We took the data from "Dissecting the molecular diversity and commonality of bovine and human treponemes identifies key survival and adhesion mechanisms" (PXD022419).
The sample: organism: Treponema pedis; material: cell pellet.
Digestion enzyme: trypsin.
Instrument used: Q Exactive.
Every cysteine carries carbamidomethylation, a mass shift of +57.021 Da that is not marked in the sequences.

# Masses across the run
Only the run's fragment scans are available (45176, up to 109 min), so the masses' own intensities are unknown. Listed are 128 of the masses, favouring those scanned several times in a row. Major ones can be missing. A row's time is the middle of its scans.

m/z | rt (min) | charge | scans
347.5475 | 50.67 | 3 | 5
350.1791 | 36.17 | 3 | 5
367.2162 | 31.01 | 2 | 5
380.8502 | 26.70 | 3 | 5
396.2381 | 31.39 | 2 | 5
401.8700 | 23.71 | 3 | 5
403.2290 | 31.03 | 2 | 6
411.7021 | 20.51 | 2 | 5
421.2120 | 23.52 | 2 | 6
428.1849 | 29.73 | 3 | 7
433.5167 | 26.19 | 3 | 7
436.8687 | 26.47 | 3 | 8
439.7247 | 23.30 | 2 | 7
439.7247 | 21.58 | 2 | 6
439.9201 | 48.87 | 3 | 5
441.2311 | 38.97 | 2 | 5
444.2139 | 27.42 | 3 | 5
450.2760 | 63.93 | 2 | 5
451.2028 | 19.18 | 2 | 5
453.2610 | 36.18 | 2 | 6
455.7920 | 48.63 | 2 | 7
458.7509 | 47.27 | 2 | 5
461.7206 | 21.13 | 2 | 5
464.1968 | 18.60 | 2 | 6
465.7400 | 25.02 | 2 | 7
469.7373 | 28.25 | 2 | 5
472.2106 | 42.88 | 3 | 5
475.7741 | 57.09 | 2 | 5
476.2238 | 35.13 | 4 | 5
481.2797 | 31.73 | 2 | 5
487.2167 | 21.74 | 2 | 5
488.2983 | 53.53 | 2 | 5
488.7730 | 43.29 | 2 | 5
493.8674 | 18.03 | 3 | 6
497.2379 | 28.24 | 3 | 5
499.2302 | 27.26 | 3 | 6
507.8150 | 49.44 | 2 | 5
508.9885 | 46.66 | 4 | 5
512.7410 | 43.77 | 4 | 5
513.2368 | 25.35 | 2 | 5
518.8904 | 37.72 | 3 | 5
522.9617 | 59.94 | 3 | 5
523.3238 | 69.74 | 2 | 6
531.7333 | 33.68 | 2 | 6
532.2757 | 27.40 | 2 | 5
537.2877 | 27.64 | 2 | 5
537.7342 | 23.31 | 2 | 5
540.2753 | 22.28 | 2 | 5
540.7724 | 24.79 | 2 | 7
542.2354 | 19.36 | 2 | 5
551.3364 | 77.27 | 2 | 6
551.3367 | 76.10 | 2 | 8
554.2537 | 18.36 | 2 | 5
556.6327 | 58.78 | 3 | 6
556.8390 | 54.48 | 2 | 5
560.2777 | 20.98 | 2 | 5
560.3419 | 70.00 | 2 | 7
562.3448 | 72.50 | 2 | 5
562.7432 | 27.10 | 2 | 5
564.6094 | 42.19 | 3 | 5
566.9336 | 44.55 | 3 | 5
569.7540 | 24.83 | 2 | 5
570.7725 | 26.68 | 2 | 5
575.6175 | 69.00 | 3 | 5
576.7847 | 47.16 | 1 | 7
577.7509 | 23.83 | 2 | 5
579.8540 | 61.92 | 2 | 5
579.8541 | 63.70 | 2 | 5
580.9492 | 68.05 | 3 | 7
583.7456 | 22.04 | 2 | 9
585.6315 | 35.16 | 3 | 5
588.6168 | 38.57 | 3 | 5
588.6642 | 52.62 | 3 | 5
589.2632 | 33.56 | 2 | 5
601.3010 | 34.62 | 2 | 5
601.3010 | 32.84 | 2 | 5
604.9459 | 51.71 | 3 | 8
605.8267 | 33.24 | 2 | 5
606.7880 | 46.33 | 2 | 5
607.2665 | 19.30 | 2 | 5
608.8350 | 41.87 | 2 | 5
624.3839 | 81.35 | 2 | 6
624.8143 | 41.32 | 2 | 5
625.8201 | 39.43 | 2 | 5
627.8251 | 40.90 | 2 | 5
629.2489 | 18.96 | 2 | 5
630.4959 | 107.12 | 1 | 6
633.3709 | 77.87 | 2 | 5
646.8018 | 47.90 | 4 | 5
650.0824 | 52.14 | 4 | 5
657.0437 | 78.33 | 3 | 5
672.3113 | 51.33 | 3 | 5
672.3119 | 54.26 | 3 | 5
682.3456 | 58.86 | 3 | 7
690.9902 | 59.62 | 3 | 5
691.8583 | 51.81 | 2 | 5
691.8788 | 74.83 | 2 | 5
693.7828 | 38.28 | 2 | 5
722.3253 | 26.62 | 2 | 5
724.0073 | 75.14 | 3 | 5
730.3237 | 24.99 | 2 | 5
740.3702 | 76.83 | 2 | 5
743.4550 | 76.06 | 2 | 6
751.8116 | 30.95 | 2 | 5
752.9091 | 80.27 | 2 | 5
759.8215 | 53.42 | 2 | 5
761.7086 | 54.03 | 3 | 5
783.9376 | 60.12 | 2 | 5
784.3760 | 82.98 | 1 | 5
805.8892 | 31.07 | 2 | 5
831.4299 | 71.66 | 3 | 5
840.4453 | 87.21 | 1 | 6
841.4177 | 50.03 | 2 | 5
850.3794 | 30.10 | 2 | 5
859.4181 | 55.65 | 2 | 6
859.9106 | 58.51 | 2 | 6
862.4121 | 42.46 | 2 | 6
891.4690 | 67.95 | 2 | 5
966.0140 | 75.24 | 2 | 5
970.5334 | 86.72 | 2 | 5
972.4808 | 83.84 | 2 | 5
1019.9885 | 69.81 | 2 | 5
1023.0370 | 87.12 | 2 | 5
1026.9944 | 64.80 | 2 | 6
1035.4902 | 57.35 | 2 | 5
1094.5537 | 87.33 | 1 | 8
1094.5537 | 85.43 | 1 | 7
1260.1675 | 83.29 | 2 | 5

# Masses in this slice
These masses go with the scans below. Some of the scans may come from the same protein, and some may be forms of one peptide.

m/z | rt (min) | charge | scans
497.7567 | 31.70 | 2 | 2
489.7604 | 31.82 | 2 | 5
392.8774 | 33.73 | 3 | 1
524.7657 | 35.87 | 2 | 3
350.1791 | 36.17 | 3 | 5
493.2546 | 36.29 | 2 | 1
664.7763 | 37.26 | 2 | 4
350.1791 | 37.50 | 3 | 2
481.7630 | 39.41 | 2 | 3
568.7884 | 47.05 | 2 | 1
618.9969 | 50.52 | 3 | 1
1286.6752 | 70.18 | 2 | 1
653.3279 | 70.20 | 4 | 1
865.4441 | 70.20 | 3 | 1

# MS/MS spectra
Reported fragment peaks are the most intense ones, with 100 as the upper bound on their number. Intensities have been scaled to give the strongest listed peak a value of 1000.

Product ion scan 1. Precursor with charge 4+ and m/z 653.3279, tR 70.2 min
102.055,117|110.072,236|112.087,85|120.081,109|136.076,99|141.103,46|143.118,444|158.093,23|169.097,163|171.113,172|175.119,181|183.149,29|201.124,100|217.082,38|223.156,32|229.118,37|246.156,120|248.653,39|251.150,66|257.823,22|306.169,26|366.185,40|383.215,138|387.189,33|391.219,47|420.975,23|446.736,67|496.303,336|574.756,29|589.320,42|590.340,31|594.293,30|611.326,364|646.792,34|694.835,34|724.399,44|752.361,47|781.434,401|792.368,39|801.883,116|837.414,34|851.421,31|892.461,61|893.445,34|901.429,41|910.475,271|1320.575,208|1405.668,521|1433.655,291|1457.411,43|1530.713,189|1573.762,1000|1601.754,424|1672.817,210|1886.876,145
Fragment ions:
- 175.12: y1 +R
- 246.16: y2 +A
- 383.22: y3 +H
- 496.30: y4 +L
- 248.65: y4++
- 611.33: y5 +D
- 306.17: y5++
- 781.43: y7 +GL
- 391.22: y7++
- 910.48: y8 +E
- 589.32: y11++ +PAV
- 171.11: b2 +GI
- 1320.58: b13
- 1433.66: b14 +L
- 1530.71: b15 +P
- 1601.75: b16 +A
- 1886.88: b19 +VEG
- 158.09: y1-NH3
- 366.19: y3-NH3
- 594.29: y5-NH3
- 892.46: y8-H2O
- 893.45: y8-NH3
- 446.74: y8-H2O++
- 143.12: a2
- 1405.67: a14
- 1573.76: a16
- 141.10: internal-PA-CO
- 169.10: internal-PA
- 201.12: internal-TV
- 223.16: internal-LH-CO
- 229.12: internal-VE
- 251.15: internal-LH
- 102.06: imm E
- 110.07: imm H
- 112.09: imm R-NH3
- 120.08: imm F
- 136.08: imm Y
Rank 1: GITDIAFTVGYSGLPAVEGLDLHAR, carrying a calcium ion in place of two protons (+37.947 Da) at an undetermined site
Est. probability: 90%
From: Major outer sheath protein (TPE_2758, S5ZXI9, Treponema pedis)

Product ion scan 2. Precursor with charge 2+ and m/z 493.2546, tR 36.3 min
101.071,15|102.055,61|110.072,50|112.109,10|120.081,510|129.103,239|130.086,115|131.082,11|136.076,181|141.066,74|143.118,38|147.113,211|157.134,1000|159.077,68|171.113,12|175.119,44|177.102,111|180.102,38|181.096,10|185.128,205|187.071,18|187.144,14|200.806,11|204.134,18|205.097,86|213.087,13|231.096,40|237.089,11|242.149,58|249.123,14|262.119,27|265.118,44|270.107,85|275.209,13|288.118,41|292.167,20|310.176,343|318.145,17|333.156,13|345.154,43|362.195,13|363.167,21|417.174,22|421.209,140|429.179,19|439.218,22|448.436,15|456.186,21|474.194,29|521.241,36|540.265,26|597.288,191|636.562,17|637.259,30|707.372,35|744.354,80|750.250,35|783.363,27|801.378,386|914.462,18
Fragment ions:
- 147.11: y1 +K
- 310.18: y2 +Y
- 439.22: y3 +E
- 540.27: y4 +T
- 597.29: y5 +G
- 744.35: y6 +F
- 801.38: y7 +G
- 914.46: y8 +L
- 185.13: b2 +AL
- 242.15: b3 +G
- 129.10: y1-H2O
- 130.09: y1-NH3
- 292.17: y2-H2O
- 421.21: y3-H2O
- 783.36: y7-H2O
- 157.13: a2
- 131.08: internal-GT-CO
- 141.07: internal-GT-H2O
- 143.12: internal-LG-CO
- 159.08: internal-GT
- 171.11: internal-LG
- 177.10: internal-GF-CO
- 205.10: internal-GF
- 213.09: internal-TE-H2O
- 231.10: internal-TE
- 262.12: internal-GFG
- 270.11: internal-GTE-H2O
- 288.12: internal-GTE
- 363.17: internal-GFGT
- 102.06: imm E
- 120.08: imm F
- 136.08: imm Y
Rank 1: ALGFGTEYK
Est. probability: 99%
From: Major outer sheath protein (TPE_2758, S5ZXI9, Treponema pedis)

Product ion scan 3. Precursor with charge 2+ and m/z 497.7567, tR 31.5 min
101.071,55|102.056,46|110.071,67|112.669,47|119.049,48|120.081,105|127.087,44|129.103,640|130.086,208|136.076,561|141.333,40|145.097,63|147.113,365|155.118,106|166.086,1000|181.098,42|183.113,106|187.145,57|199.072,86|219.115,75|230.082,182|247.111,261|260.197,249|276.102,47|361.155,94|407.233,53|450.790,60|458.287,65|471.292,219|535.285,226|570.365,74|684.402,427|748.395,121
Fragment ions:
- 147.11: y1 +K
- 260.20: y2 +I
- 407.23: y3 +M(+15.99)
- 247.11: b2 +VM(+15.99)
- 361.16: b3 +N
- 129.10: y1-H2O
- 130.09: y1-NH3
- 471.29: y5-CH4SO
- 570.37: y6-CH4SO
- 684.40: y7-CH4SO
- 183.11: b2-CH4SO
- 219.12: a2
- 276.10: internal-GAM(+15.99)
Rank 1: VM(+15.99)NVGAM(+15.99)IK
Est. probability: 99%
From: Major outer sheath protein (TPE_2758, S5ZXI9, Treponema pedis)

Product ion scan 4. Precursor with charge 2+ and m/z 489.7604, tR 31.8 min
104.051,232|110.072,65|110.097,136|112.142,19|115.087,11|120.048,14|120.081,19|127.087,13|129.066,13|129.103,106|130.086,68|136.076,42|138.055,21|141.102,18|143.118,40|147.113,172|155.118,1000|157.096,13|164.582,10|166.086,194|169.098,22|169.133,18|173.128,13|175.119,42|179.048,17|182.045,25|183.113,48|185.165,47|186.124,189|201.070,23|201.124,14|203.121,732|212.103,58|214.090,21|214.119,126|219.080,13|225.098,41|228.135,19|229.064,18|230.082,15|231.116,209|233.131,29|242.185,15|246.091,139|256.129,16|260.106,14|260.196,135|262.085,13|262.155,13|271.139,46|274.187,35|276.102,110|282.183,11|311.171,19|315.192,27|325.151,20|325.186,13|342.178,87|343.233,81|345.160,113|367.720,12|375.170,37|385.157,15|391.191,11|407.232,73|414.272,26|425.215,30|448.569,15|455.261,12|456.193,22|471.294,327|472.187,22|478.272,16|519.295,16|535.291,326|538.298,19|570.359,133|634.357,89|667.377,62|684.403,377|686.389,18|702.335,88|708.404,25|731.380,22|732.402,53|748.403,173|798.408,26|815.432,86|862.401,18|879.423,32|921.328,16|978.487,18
Compared with scan 3, the neutral mass is about 15.99 Da lighter. The peaks in common include scan 3's y1, y2 and y3. Moved by the same mass: that scan's b2 to 231.12, b3 to 345.16.
Fragment ions:
- 147.11: y1 +K
- 260.20: y2 +I
- 407.23: y3 +M(+15.99)
- 478.27: y4 +A
- 535.29: y5 +G
- 634.36: y6 +V
- 748.40: y7 +N
- 231.12: b2 +VM
- 345.16: b3 +N
- 129.10: y1-H2O
- 130.09: y1-NH3
- 242.19: y2-H2O
- 343.23: y3-CH4SO
- 414.27: y4-CH4SO
- 471.29: y5-CH4SO
- 570.36: y6-CH4SO
- 684.40: y7-CH4SO
- 731.38: y7-NH3
- 203.12: a2
- 228.14: internal-VGA
- 271.14: internal-NVG
- 276.10: internal-GAM(+15.99)
- 342.18: internal-NVGA
- 375.17: internal-VGAM(+15.99)
- 104.05: imm M
Rank 1: VMNVGAM(+15.99)IK
Est. probability: 99%
From: Major outer sheath protein (TPE_2758, S5ZXI9, Treponema pedis)

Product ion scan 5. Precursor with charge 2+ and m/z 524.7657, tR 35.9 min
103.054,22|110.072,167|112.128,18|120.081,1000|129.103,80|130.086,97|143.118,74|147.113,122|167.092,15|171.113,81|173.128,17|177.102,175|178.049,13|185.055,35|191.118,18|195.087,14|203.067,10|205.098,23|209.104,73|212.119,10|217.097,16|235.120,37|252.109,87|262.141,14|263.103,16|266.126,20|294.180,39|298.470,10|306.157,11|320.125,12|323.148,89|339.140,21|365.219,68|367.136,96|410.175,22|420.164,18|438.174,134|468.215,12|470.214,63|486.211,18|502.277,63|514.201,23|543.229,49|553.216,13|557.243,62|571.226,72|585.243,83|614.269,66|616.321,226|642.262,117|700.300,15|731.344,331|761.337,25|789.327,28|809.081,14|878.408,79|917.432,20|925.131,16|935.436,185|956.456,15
Fragment ions:
- 147.11: y1 +K
- 294.18: y2 +F
- 365.22: y3 +A
- 502.28: y4 +H
- 616.32: y6 +GG
- 731.34: y7 +D
- 878.41: y8 +F
- 935.44: y9 +G
- 468.22: y9++
- 171.11: b2 +LG
- 129.10: y1-H2O
- 130.09: y1-NH3
- 917.43: y9-H2O
- 143.12: a2
- 167.09: internal-GH-CO
- 177.10: internal-GF-CO
- 195.09: internal-GH
- 205.10: internal-GF
- 209.10: internal-HA
- 252.11: internal-GGH
- 263.10: internal-FD
- 266.13: internal-GHA
- 320.13: internal-GFD
- 323.15: internal-GGHA
- 367.14: internal-DGGH
- 110.07: imm H
- 120.08: imm F
Rank 1: LGFDGGHAFK
Est. probability: 99%
From: Major outer sheath protein (TPE_2758, S5ZXI9, Treponema pedis)

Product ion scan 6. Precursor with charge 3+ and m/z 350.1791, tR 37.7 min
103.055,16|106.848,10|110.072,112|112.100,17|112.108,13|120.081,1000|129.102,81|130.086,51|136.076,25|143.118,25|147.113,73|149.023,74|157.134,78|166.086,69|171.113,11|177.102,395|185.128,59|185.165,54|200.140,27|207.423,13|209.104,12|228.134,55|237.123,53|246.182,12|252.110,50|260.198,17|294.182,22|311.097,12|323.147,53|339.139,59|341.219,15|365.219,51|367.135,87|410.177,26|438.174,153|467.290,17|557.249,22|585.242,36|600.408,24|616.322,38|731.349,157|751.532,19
Same neutral mass as scan 5, in a different charge state, but 2 min later. The peaks in common include that scan's b2, y1, y2, y3, y6 and y7.
Fragment ions:
- 147.11: y1 +K
- 294.18: y2 +F
- 365.22: y3 +A
- 616.32: y6 +GGH
- 731.35: y7 +D
- 171.11: b2 +LG
- 129.10: y1-H2O
- 130.09: y1-NH3
- 143.12: a2
- 209.10: internal-HA
- 252.11: internal-GGH
- 323.15: internal-GGHA
- 367.14: internal-DGGH
- 110.07: imm H
- 120.08: imm F
Rank 1: LGFDGGHAFK
Est. probability: 99%
From: Major outer sheath protein (TPE_2758, S5ZXI9, Treponema pedis)

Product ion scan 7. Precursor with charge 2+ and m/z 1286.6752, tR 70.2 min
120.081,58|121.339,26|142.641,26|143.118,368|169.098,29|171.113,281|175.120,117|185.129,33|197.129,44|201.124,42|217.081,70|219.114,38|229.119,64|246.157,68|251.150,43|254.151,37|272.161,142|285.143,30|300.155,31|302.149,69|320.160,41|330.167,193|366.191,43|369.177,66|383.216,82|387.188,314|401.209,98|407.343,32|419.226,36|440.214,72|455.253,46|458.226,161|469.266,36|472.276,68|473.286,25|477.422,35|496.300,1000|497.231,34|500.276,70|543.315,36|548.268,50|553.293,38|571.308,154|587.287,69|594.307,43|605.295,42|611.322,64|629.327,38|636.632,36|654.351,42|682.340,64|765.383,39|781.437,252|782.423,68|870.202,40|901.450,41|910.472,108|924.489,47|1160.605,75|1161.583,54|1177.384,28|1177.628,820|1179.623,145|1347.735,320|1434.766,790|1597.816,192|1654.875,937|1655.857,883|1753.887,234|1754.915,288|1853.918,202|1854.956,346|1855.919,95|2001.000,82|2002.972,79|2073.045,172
Compared with scan 1, this peptide measures about 37.95 Da lighter. The peaks in common include scan 1's b2, y1, y2, y3, y4, y5, y7 and y8.
Fragment ions:
- 175.12: y1 +R
- 246.16: y2 +A
- 383.22: y3 +H
- 496.30: y4 +L
- 611.32: y5 +D
- 781.44: y7 +GL
- 910.47: y8 +E
- 1177.63: y11 +PAV
- 1347.74: y13 +GL
- 1434.77: y14 +S
- 1597.82: y15 +Y
- 1654.88: y16 +G
- 1854.96: y18 +TV
- 2073.05: y20 +AF
- 171.11: b2 +GI
- 272.16: b3 +T
- 387.19: b4 +D
- 500.28: b5 +I
- 571.31: b6 +A
- 366.19: y3-NH3
- 594.31: y5-NH3
- 1160.61: y11-NH3
- 254.15: b3-H2O
- 369.18: b4-H2O
- 553.29: b6-H2O
- 143.12: a2
- 472.28: a5
- 543.32: a6
- 169.10: internal-PA
- 185.13: internal-IA
- 201.12: internal-TV
- 217.08: internal-TD
- 219.11: internal-AF
- 229.12: internal-DI
- 251.15: internal-LH
- 300.16: internal-DIA
- 302.15: internal-AFT-H2O
- 320.16: internal-AFT
- 330.17: internal-ITD
- 419.23: internal-AFTV
- 120.08: imm F
Rank 1: GITDIAFTVGYSGLPAVEGLDLHAR
Est. probability: 99%
From: Major outer sheath protein (TPE_2758, S5ZXI9, Treponema pedis)

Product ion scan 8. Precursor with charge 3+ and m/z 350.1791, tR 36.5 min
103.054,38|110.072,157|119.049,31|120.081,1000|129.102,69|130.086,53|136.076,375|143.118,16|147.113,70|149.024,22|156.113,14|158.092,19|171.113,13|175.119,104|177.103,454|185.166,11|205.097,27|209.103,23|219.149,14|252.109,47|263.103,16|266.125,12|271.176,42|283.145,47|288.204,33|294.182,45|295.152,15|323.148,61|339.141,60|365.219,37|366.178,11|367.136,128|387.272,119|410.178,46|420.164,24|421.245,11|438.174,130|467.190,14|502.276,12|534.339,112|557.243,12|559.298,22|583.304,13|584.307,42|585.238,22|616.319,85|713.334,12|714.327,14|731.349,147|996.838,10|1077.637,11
Same precursor as scan 6. Shared peaks include that scan's b2, y1, y2, y3, y6 and y7.
Fragment ions:
- 147.11: y1 +K
- 294.18: y2 +F
- 365.22: y3 +A
- 502.28: y4 +H
- 559.30: y5 +G
- 616.32: y6 +G
- 731.35: y7 +D
- 366.18: y7++
- 171.11: b2 +LG
- 129.10: y1-H2O
- 130.09: y1-NH3
- 713.33: y7-H2O
- 714.33: y7-NH3
- 143.12: a2
- 177.10: internal-GF-CO
- 205.10: internal-GF
- 209.10: internal-HA
- 252.11: internal-GGH
- 263.10: internal-FD
- 266.13: internal-GHA
- 323.15: internal-GGHA
- 367.14: internal-DGGH
- 110.07: imm H
- 120.08: imm F
Rank 1: LGFDGGHAFK
Est. probability: 99%
From: Major outer sheath protein (TPE_2758, S5ZXI9, Treponema pedis)

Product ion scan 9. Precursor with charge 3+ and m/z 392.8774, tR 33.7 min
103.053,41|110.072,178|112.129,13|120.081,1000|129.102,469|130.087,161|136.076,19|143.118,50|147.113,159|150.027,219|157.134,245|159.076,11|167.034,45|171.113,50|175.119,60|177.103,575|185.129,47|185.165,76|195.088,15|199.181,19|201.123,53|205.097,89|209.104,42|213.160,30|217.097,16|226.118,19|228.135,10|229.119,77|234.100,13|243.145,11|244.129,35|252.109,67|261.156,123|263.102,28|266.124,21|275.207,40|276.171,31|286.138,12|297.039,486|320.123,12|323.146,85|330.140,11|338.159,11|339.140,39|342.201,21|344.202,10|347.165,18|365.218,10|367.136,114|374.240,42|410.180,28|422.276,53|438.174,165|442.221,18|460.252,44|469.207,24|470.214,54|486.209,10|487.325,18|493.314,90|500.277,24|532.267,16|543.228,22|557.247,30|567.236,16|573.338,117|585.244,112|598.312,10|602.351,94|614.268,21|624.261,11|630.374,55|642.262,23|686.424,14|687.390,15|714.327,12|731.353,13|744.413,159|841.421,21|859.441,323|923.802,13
Relative to scan 5, the neutral mass is about 128.09 Da heavier. Recurring here: that scan's b2 and y1. Moved by the same mass: that scan's y2 to 422.28 (y3 here), y3 to 493.31 (y4 here), y4 to 630.37 (y5 here), y6 to 744.41 (y7 here), y7 to 859.44 (y8 here).
Fragment ions:
- 147.11: y1 +K
- 275.21: y2 +K
- 422.28: y3 +F
- 493.31: y4 +A
- 630.37: y5 +H
- 687.39: y6 +G
- 344.20: y6++
- 744.41: y7 +G
- 859.44: y8 +D
- 532.27: y10++ +GF
- 171.11: b2 +LG
- 129.10: y1-H2O
- 130.09: y1-NH3
- 841.42: y8-H2O
- 143.12: a2
- 252.11: internal-GGH
- 266.12: internal-GHA
- 320.12: internal-GFD
- 323.15: internal-GGHA
- 367.14: internal-DGGH
- 110.07: imm H
- 120.08: imm F
Rank 1: LGFDGGHAFKK
Est. probability: 99%
From: Major outer sheath protein (TPE_2758, S5ZXI9, Treponema pedis)

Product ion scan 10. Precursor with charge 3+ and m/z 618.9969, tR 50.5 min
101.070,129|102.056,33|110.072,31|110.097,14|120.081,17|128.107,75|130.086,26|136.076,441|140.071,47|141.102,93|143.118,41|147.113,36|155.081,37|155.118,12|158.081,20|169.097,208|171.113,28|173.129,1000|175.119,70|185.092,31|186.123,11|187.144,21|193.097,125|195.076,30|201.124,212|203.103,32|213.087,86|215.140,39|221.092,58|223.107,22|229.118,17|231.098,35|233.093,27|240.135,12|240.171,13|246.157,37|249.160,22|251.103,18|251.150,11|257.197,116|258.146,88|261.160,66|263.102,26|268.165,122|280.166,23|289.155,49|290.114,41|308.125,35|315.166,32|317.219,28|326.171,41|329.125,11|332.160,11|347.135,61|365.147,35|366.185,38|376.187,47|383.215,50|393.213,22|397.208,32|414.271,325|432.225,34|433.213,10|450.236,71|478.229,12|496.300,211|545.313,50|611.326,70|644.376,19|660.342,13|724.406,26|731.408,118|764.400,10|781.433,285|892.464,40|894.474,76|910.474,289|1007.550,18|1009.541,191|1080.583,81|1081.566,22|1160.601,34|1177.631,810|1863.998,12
Relative to scan 7, this peptide measures about 717.37 Da lighter. Recurring here: that scan's y1, y2, y3, y4, y5, y7, y8 and y11.
Fragment ions:
- 175.12: y1 +R
- 246.16: y2 +A
- 383.22: y3 +H
- 496.30: y4 +L
- 611.33: y5 +D
- 724.41: y6 +L
- 781.43: y7 +G
- 910.47: y8 +E
- 1009.54: y9 +V
- 1080.58: y10 +A
- 1177.63: y11 +P
- 201.12: b2 +TV
- 258.15: b3 +G
- 366.19: y3-NH3
- 764.40: y7-NH3
- 892.46: y8-H2O
- 1160.60: y11-NH3
- 240.14: b3-H2O
- 660.34: b7-H2O
- 173.13: a2
- 141.10: internal-PA-CO
- 143.12: internal-GL-CO
- 169.10: internal-PA
- 171.11: internal-GL
- 193.10: internal-GY-CO
- 221.09: internal-GY
- 223.11: internal-YS-CO
- 229.12: internal-VE
- 233.09: internal-YS-H2O
- 251.10: internal-YS
- 251.15: internal-LH
- 268.17: internal-GLP
- 290.11: internal-GYS-H2O
- 308.13: internal-GYS
- 365.15: internal-GYSG
- 397.21: internal-PAVE
- 102.06: imm E
- 110.07: imm H
- 136.08: imm Y
Rank 1: TVGYSGLPAVEGLDLHAR
Est. probability: 99%
From: Major outer sheath protein (TPE_2758, S5ZXI9, Treponema pedis)

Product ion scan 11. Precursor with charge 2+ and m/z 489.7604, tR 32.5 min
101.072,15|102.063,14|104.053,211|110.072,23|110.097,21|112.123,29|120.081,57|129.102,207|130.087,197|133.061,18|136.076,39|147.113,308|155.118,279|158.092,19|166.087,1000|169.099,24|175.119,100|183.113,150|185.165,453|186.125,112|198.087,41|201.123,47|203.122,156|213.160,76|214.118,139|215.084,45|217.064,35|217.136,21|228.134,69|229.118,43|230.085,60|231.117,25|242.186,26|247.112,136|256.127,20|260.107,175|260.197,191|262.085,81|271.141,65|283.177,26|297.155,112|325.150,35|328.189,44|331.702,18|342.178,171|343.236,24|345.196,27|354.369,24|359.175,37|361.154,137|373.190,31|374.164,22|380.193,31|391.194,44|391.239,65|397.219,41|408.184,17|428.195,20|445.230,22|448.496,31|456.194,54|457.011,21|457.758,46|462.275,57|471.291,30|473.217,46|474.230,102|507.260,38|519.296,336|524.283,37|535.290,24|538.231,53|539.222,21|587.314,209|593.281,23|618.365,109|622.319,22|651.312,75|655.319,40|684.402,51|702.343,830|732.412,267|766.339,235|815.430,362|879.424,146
Relative to scan 3, this peptide measures about 15.99 Da lighter. Shared peaks include that scan's b2, b3, y1 and y2. Moved by the same mass: scan 3's y3 to 391.24.
Fragment ions:
- 147.11: y1 +K
- 260.20: y2 +I
- 391.24: y3 +M
- 462.28: y4 +A
- 519.30: y5 +G
- 618.37: y6 +V
- 732.41: y7 +N
- 247.11: b2 +VM(+15.99)
- 361.15: b3 +N
- 129.10: y1-H2O
- 130.09: y1-NH3
- 242.19: y2-H2O
- 183.11: b2-CH4SO
- 297.16: b3-CH4SO
- 524.28: b6-CH4SO
- 457.76: p-CH4SO++
- 228.13: internal-VGA
- 260.11: internal-GAM
- 271.14: internal-NVG
- 342.18: internal-NVGA
- 359.18: internal-VGAM
- 373.19: internal-GAMI
- 104.05: imm M
Rank 1: VM(+15.99)NVGAMIK
Est. probability: 99%
From: Major outer sheath protein (TPE_2758, S5ZXI9, Treponema pedis)

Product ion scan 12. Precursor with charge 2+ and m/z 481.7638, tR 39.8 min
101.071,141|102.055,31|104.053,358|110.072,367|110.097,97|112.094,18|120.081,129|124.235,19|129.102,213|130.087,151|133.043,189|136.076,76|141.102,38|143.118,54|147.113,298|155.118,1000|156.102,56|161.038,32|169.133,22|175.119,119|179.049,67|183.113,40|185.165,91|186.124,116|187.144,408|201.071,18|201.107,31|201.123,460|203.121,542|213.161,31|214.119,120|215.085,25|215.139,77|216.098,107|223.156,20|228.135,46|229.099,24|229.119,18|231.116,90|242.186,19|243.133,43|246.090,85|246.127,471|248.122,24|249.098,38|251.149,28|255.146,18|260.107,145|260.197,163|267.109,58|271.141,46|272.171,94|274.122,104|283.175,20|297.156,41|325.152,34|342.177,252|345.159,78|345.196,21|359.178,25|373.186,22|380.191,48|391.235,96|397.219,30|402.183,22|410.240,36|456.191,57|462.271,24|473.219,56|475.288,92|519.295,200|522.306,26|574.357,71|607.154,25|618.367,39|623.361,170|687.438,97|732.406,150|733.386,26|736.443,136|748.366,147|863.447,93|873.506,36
Compared with scan 4, the neutral mass is about 15.99 Da lighter. The peaks in common include that scan's b2, b3, y1 and y2. Shifted by that mass: that scan's y3 to 391.24, y4 to 462.27, y5 to 519.30, y6 to 618.37, y7 to 732.41.
Fragment ions:
- 147.11: y1 +K
- 260.20: y2 +I
- 391.24: y3 +M
- 462.27: y4 +A
- 519.30: y5 +G
- 618.37: y6 +V
- 732.41: y7 +N
- 863.45: y8 +M
- 231.12: b2 +VM
- 345.16: b3 +N
- 129.10: y1-H2O
- 130.09: y1-NH3
- 242.19: y2-H2O
- 203.12: a2
- 228.14: internal-VGA
- 260.11: internal-GAM
- 271.14: internal-NVG
- 342.18: internal-NVGA
- 402.18: internal-MNVG
- 104.05: imm M
Rank 1: VMNVGAMIK
Est. probability: 99%
From: Major outer sheath protein (TPE_2758, S5ZXI9, Treponema pedis)

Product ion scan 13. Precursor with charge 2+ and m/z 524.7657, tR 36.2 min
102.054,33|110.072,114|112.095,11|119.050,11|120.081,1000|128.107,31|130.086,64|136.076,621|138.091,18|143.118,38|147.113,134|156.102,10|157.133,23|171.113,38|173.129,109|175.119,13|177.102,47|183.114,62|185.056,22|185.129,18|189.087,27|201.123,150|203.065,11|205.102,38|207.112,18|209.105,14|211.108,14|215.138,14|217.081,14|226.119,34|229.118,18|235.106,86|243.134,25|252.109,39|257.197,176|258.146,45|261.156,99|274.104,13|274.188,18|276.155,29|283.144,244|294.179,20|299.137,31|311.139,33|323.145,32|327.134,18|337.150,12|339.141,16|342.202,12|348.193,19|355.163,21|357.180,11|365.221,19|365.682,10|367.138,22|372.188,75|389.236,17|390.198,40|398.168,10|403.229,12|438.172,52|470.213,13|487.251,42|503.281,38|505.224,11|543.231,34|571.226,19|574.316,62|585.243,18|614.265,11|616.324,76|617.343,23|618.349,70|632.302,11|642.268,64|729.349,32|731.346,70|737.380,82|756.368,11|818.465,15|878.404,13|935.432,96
The same precursor as scan 5 and at about the same time. Recurring here: that scan's b2, y1, y2, y3, y6, y7, y8 and y9.
Fragment ions:
- 147.11: y1 +K
- 294.18: y2 +F
- 365.22: y3 +A
- 616.32: y6 +GGH
- 731.35: y7 +D
- 878.40: y8 +F
- 935.43: y9 +G
- 171.11: b2 +LG
- 130.09: y1-NH3
- 348.19: y3-NH3
- 143.12: a2
- 252.11: internal-GGH
- 323.15: internal-GGHA
- 367.14: internal-DGGH
- 110.07: imm H
- 120.08: imm F
Rank 1: LGFDGGHAFK
Est. probability: 99%
From: Major outer sheath protein (TPE_2758, S5ZXI9, Treponema pedis)

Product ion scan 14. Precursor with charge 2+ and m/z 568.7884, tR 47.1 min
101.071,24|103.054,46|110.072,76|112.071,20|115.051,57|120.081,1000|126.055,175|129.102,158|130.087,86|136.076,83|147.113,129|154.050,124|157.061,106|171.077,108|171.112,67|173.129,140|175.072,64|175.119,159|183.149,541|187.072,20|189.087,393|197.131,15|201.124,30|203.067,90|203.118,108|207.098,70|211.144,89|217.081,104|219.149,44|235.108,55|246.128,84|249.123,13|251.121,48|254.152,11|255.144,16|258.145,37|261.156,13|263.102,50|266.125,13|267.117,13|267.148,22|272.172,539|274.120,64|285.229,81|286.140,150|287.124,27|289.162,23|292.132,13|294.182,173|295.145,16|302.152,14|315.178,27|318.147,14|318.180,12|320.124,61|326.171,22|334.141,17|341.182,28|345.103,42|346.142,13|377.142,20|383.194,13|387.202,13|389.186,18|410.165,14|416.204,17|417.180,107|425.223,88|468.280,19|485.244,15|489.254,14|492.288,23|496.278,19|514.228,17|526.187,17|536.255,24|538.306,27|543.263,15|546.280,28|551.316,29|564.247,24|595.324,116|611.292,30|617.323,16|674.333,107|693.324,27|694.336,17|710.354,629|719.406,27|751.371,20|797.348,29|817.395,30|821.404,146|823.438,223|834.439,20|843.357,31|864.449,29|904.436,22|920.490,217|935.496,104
Fragment ions:
- 147.11: y1 +K
- 294.18: y2 +F
- 425.22: y3 +M
- 538.31: y4 +L
- 595.32: y5 +G
- 710.35: y6 +D
- 823.44: y7 +I
- 920.49: y8 +P
- 217.08: b2 +SE
- 129.10: y1-H2O
- 130.09: y1-NH3
- 693.32: y6-NH3
- 694.34: b7-H2O
- 189.09: a2
- 286.14: a3
- 171.11: internal-GL
- 183.15: internal-PI-CO
- 211.14: internal-PI
- 302.15: internal-GLM
- 326.17: internal-PID
- 383.19: internal-PIDG
- 417.18: internal-DGLM
- 496.28: internal-PIDGL
- 120.08: imm F
Rank 1: SEPIDGLMFK
Est. probability: 99%
From: Major outer sheath protein (TPE_2758, S5ZXI9, Treponema pedis)

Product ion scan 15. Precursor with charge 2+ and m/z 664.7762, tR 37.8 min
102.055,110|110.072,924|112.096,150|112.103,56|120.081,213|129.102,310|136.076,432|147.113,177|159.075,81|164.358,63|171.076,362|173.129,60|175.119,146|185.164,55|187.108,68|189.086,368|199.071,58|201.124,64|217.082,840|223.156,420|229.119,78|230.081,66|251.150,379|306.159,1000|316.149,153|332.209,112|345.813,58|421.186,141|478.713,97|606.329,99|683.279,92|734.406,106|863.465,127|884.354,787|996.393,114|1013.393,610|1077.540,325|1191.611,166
Fragment ions:
- 175.12: y1 +R
- 306.16: y2 +M
- 421.19: y3 +D
- 683.28: y5 +FD
- 884.35: y7 +SN
- 1013.39: y8 +E
- 217.08: b2 +TD
- 316.15: b3 +V
- 199.07: b2-H2O
- 189.09: a2
- 201.12: internal-VE-CO
- 229.12: internal-VE
- 102.06: imm E
- 120.08: imm F
Rank 1: TDVESNFDDMR
Est. probability: 99%
From: Major outer sheath protein (TPE_2758, S5ZXI9, Treponema pedis)

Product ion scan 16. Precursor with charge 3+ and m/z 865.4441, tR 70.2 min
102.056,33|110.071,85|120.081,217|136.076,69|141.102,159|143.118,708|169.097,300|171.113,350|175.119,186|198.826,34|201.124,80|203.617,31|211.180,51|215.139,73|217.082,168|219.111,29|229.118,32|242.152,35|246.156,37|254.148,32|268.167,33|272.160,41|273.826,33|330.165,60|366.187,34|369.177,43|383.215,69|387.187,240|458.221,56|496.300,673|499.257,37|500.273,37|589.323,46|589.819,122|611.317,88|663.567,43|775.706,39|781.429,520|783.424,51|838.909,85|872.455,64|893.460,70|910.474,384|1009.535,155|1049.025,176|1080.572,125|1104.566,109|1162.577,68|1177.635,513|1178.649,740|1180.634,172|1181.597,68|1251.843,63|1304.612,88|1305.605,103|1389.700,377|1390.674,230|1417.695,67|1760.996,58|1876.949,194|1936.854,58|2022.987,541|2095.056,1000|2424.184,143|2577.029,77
Fragment ions: no assignments
Rank 1: not identified

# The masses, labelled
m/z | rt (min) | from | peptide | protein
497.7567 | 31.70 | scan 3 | VM(+15.99)NVGAM(+15.99)IK | Major outer sheath protein (S5ZXI9)
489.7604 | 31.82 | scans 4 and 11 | VM(+15.99)NVGAMIK | Major outer sheath protein (S5ZXI9)
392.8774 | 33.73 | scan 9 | LGFDGGHAFKK | Major outer sheath protein (S5ZXI9)
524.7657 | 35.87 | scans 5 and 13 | LGFDGGHAFK | Major outer sheath protein (S5ZXI9)
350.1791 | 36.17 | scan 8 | LGFDGGHAFK | Major outer sheath protein (S5ZXI9)
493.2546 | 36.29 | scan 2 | ALGFGTEYK | Major outer sheath protein (S5ZXI9)
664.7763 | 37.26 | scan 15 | TDVESNFDDMR | Major outer sheath protein (S5ZXI9)
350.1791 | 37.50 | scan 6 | LGFDGGHAFK | Major outer sheath protein (S5ZXI9)
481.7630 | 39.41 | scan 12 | VMNVGAMIK | Major outer sheath protein (S5ZXI9)
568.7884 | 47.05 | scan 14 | SEPIDGLMFK | Major outer sheath protein (S5ZXI9)
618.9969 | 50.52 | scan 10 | TVGYSGLPAVEGLDLHAR | Major outer sheath protein (S5ZXI9)
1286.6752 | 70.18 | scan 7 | GITDIAFTVGYSGLPAVEGLDLHAR | Major outer sheath protein (S5ZXI9)
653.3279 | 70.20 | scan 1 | GITDIAFTVGYSGLPAVEGLDLHAR plus a calcium ion in place of two protons (+37.947 Da), site not determined | Major outer sheath protein (S5ZXI9)
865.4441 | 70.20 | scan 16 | no label | -

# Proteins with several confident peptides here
- Scans 1, 2, 3, 4, 5, 6, 7, 8, 9, 10, 11, 12, 13, 14 and 15: 8 peptides of Major outer sheath protein (TPE_2758, S5ZXI9, Treponema pedis). These scans cover residues 278-318, 330-338 and 393-417 of its 553 residues.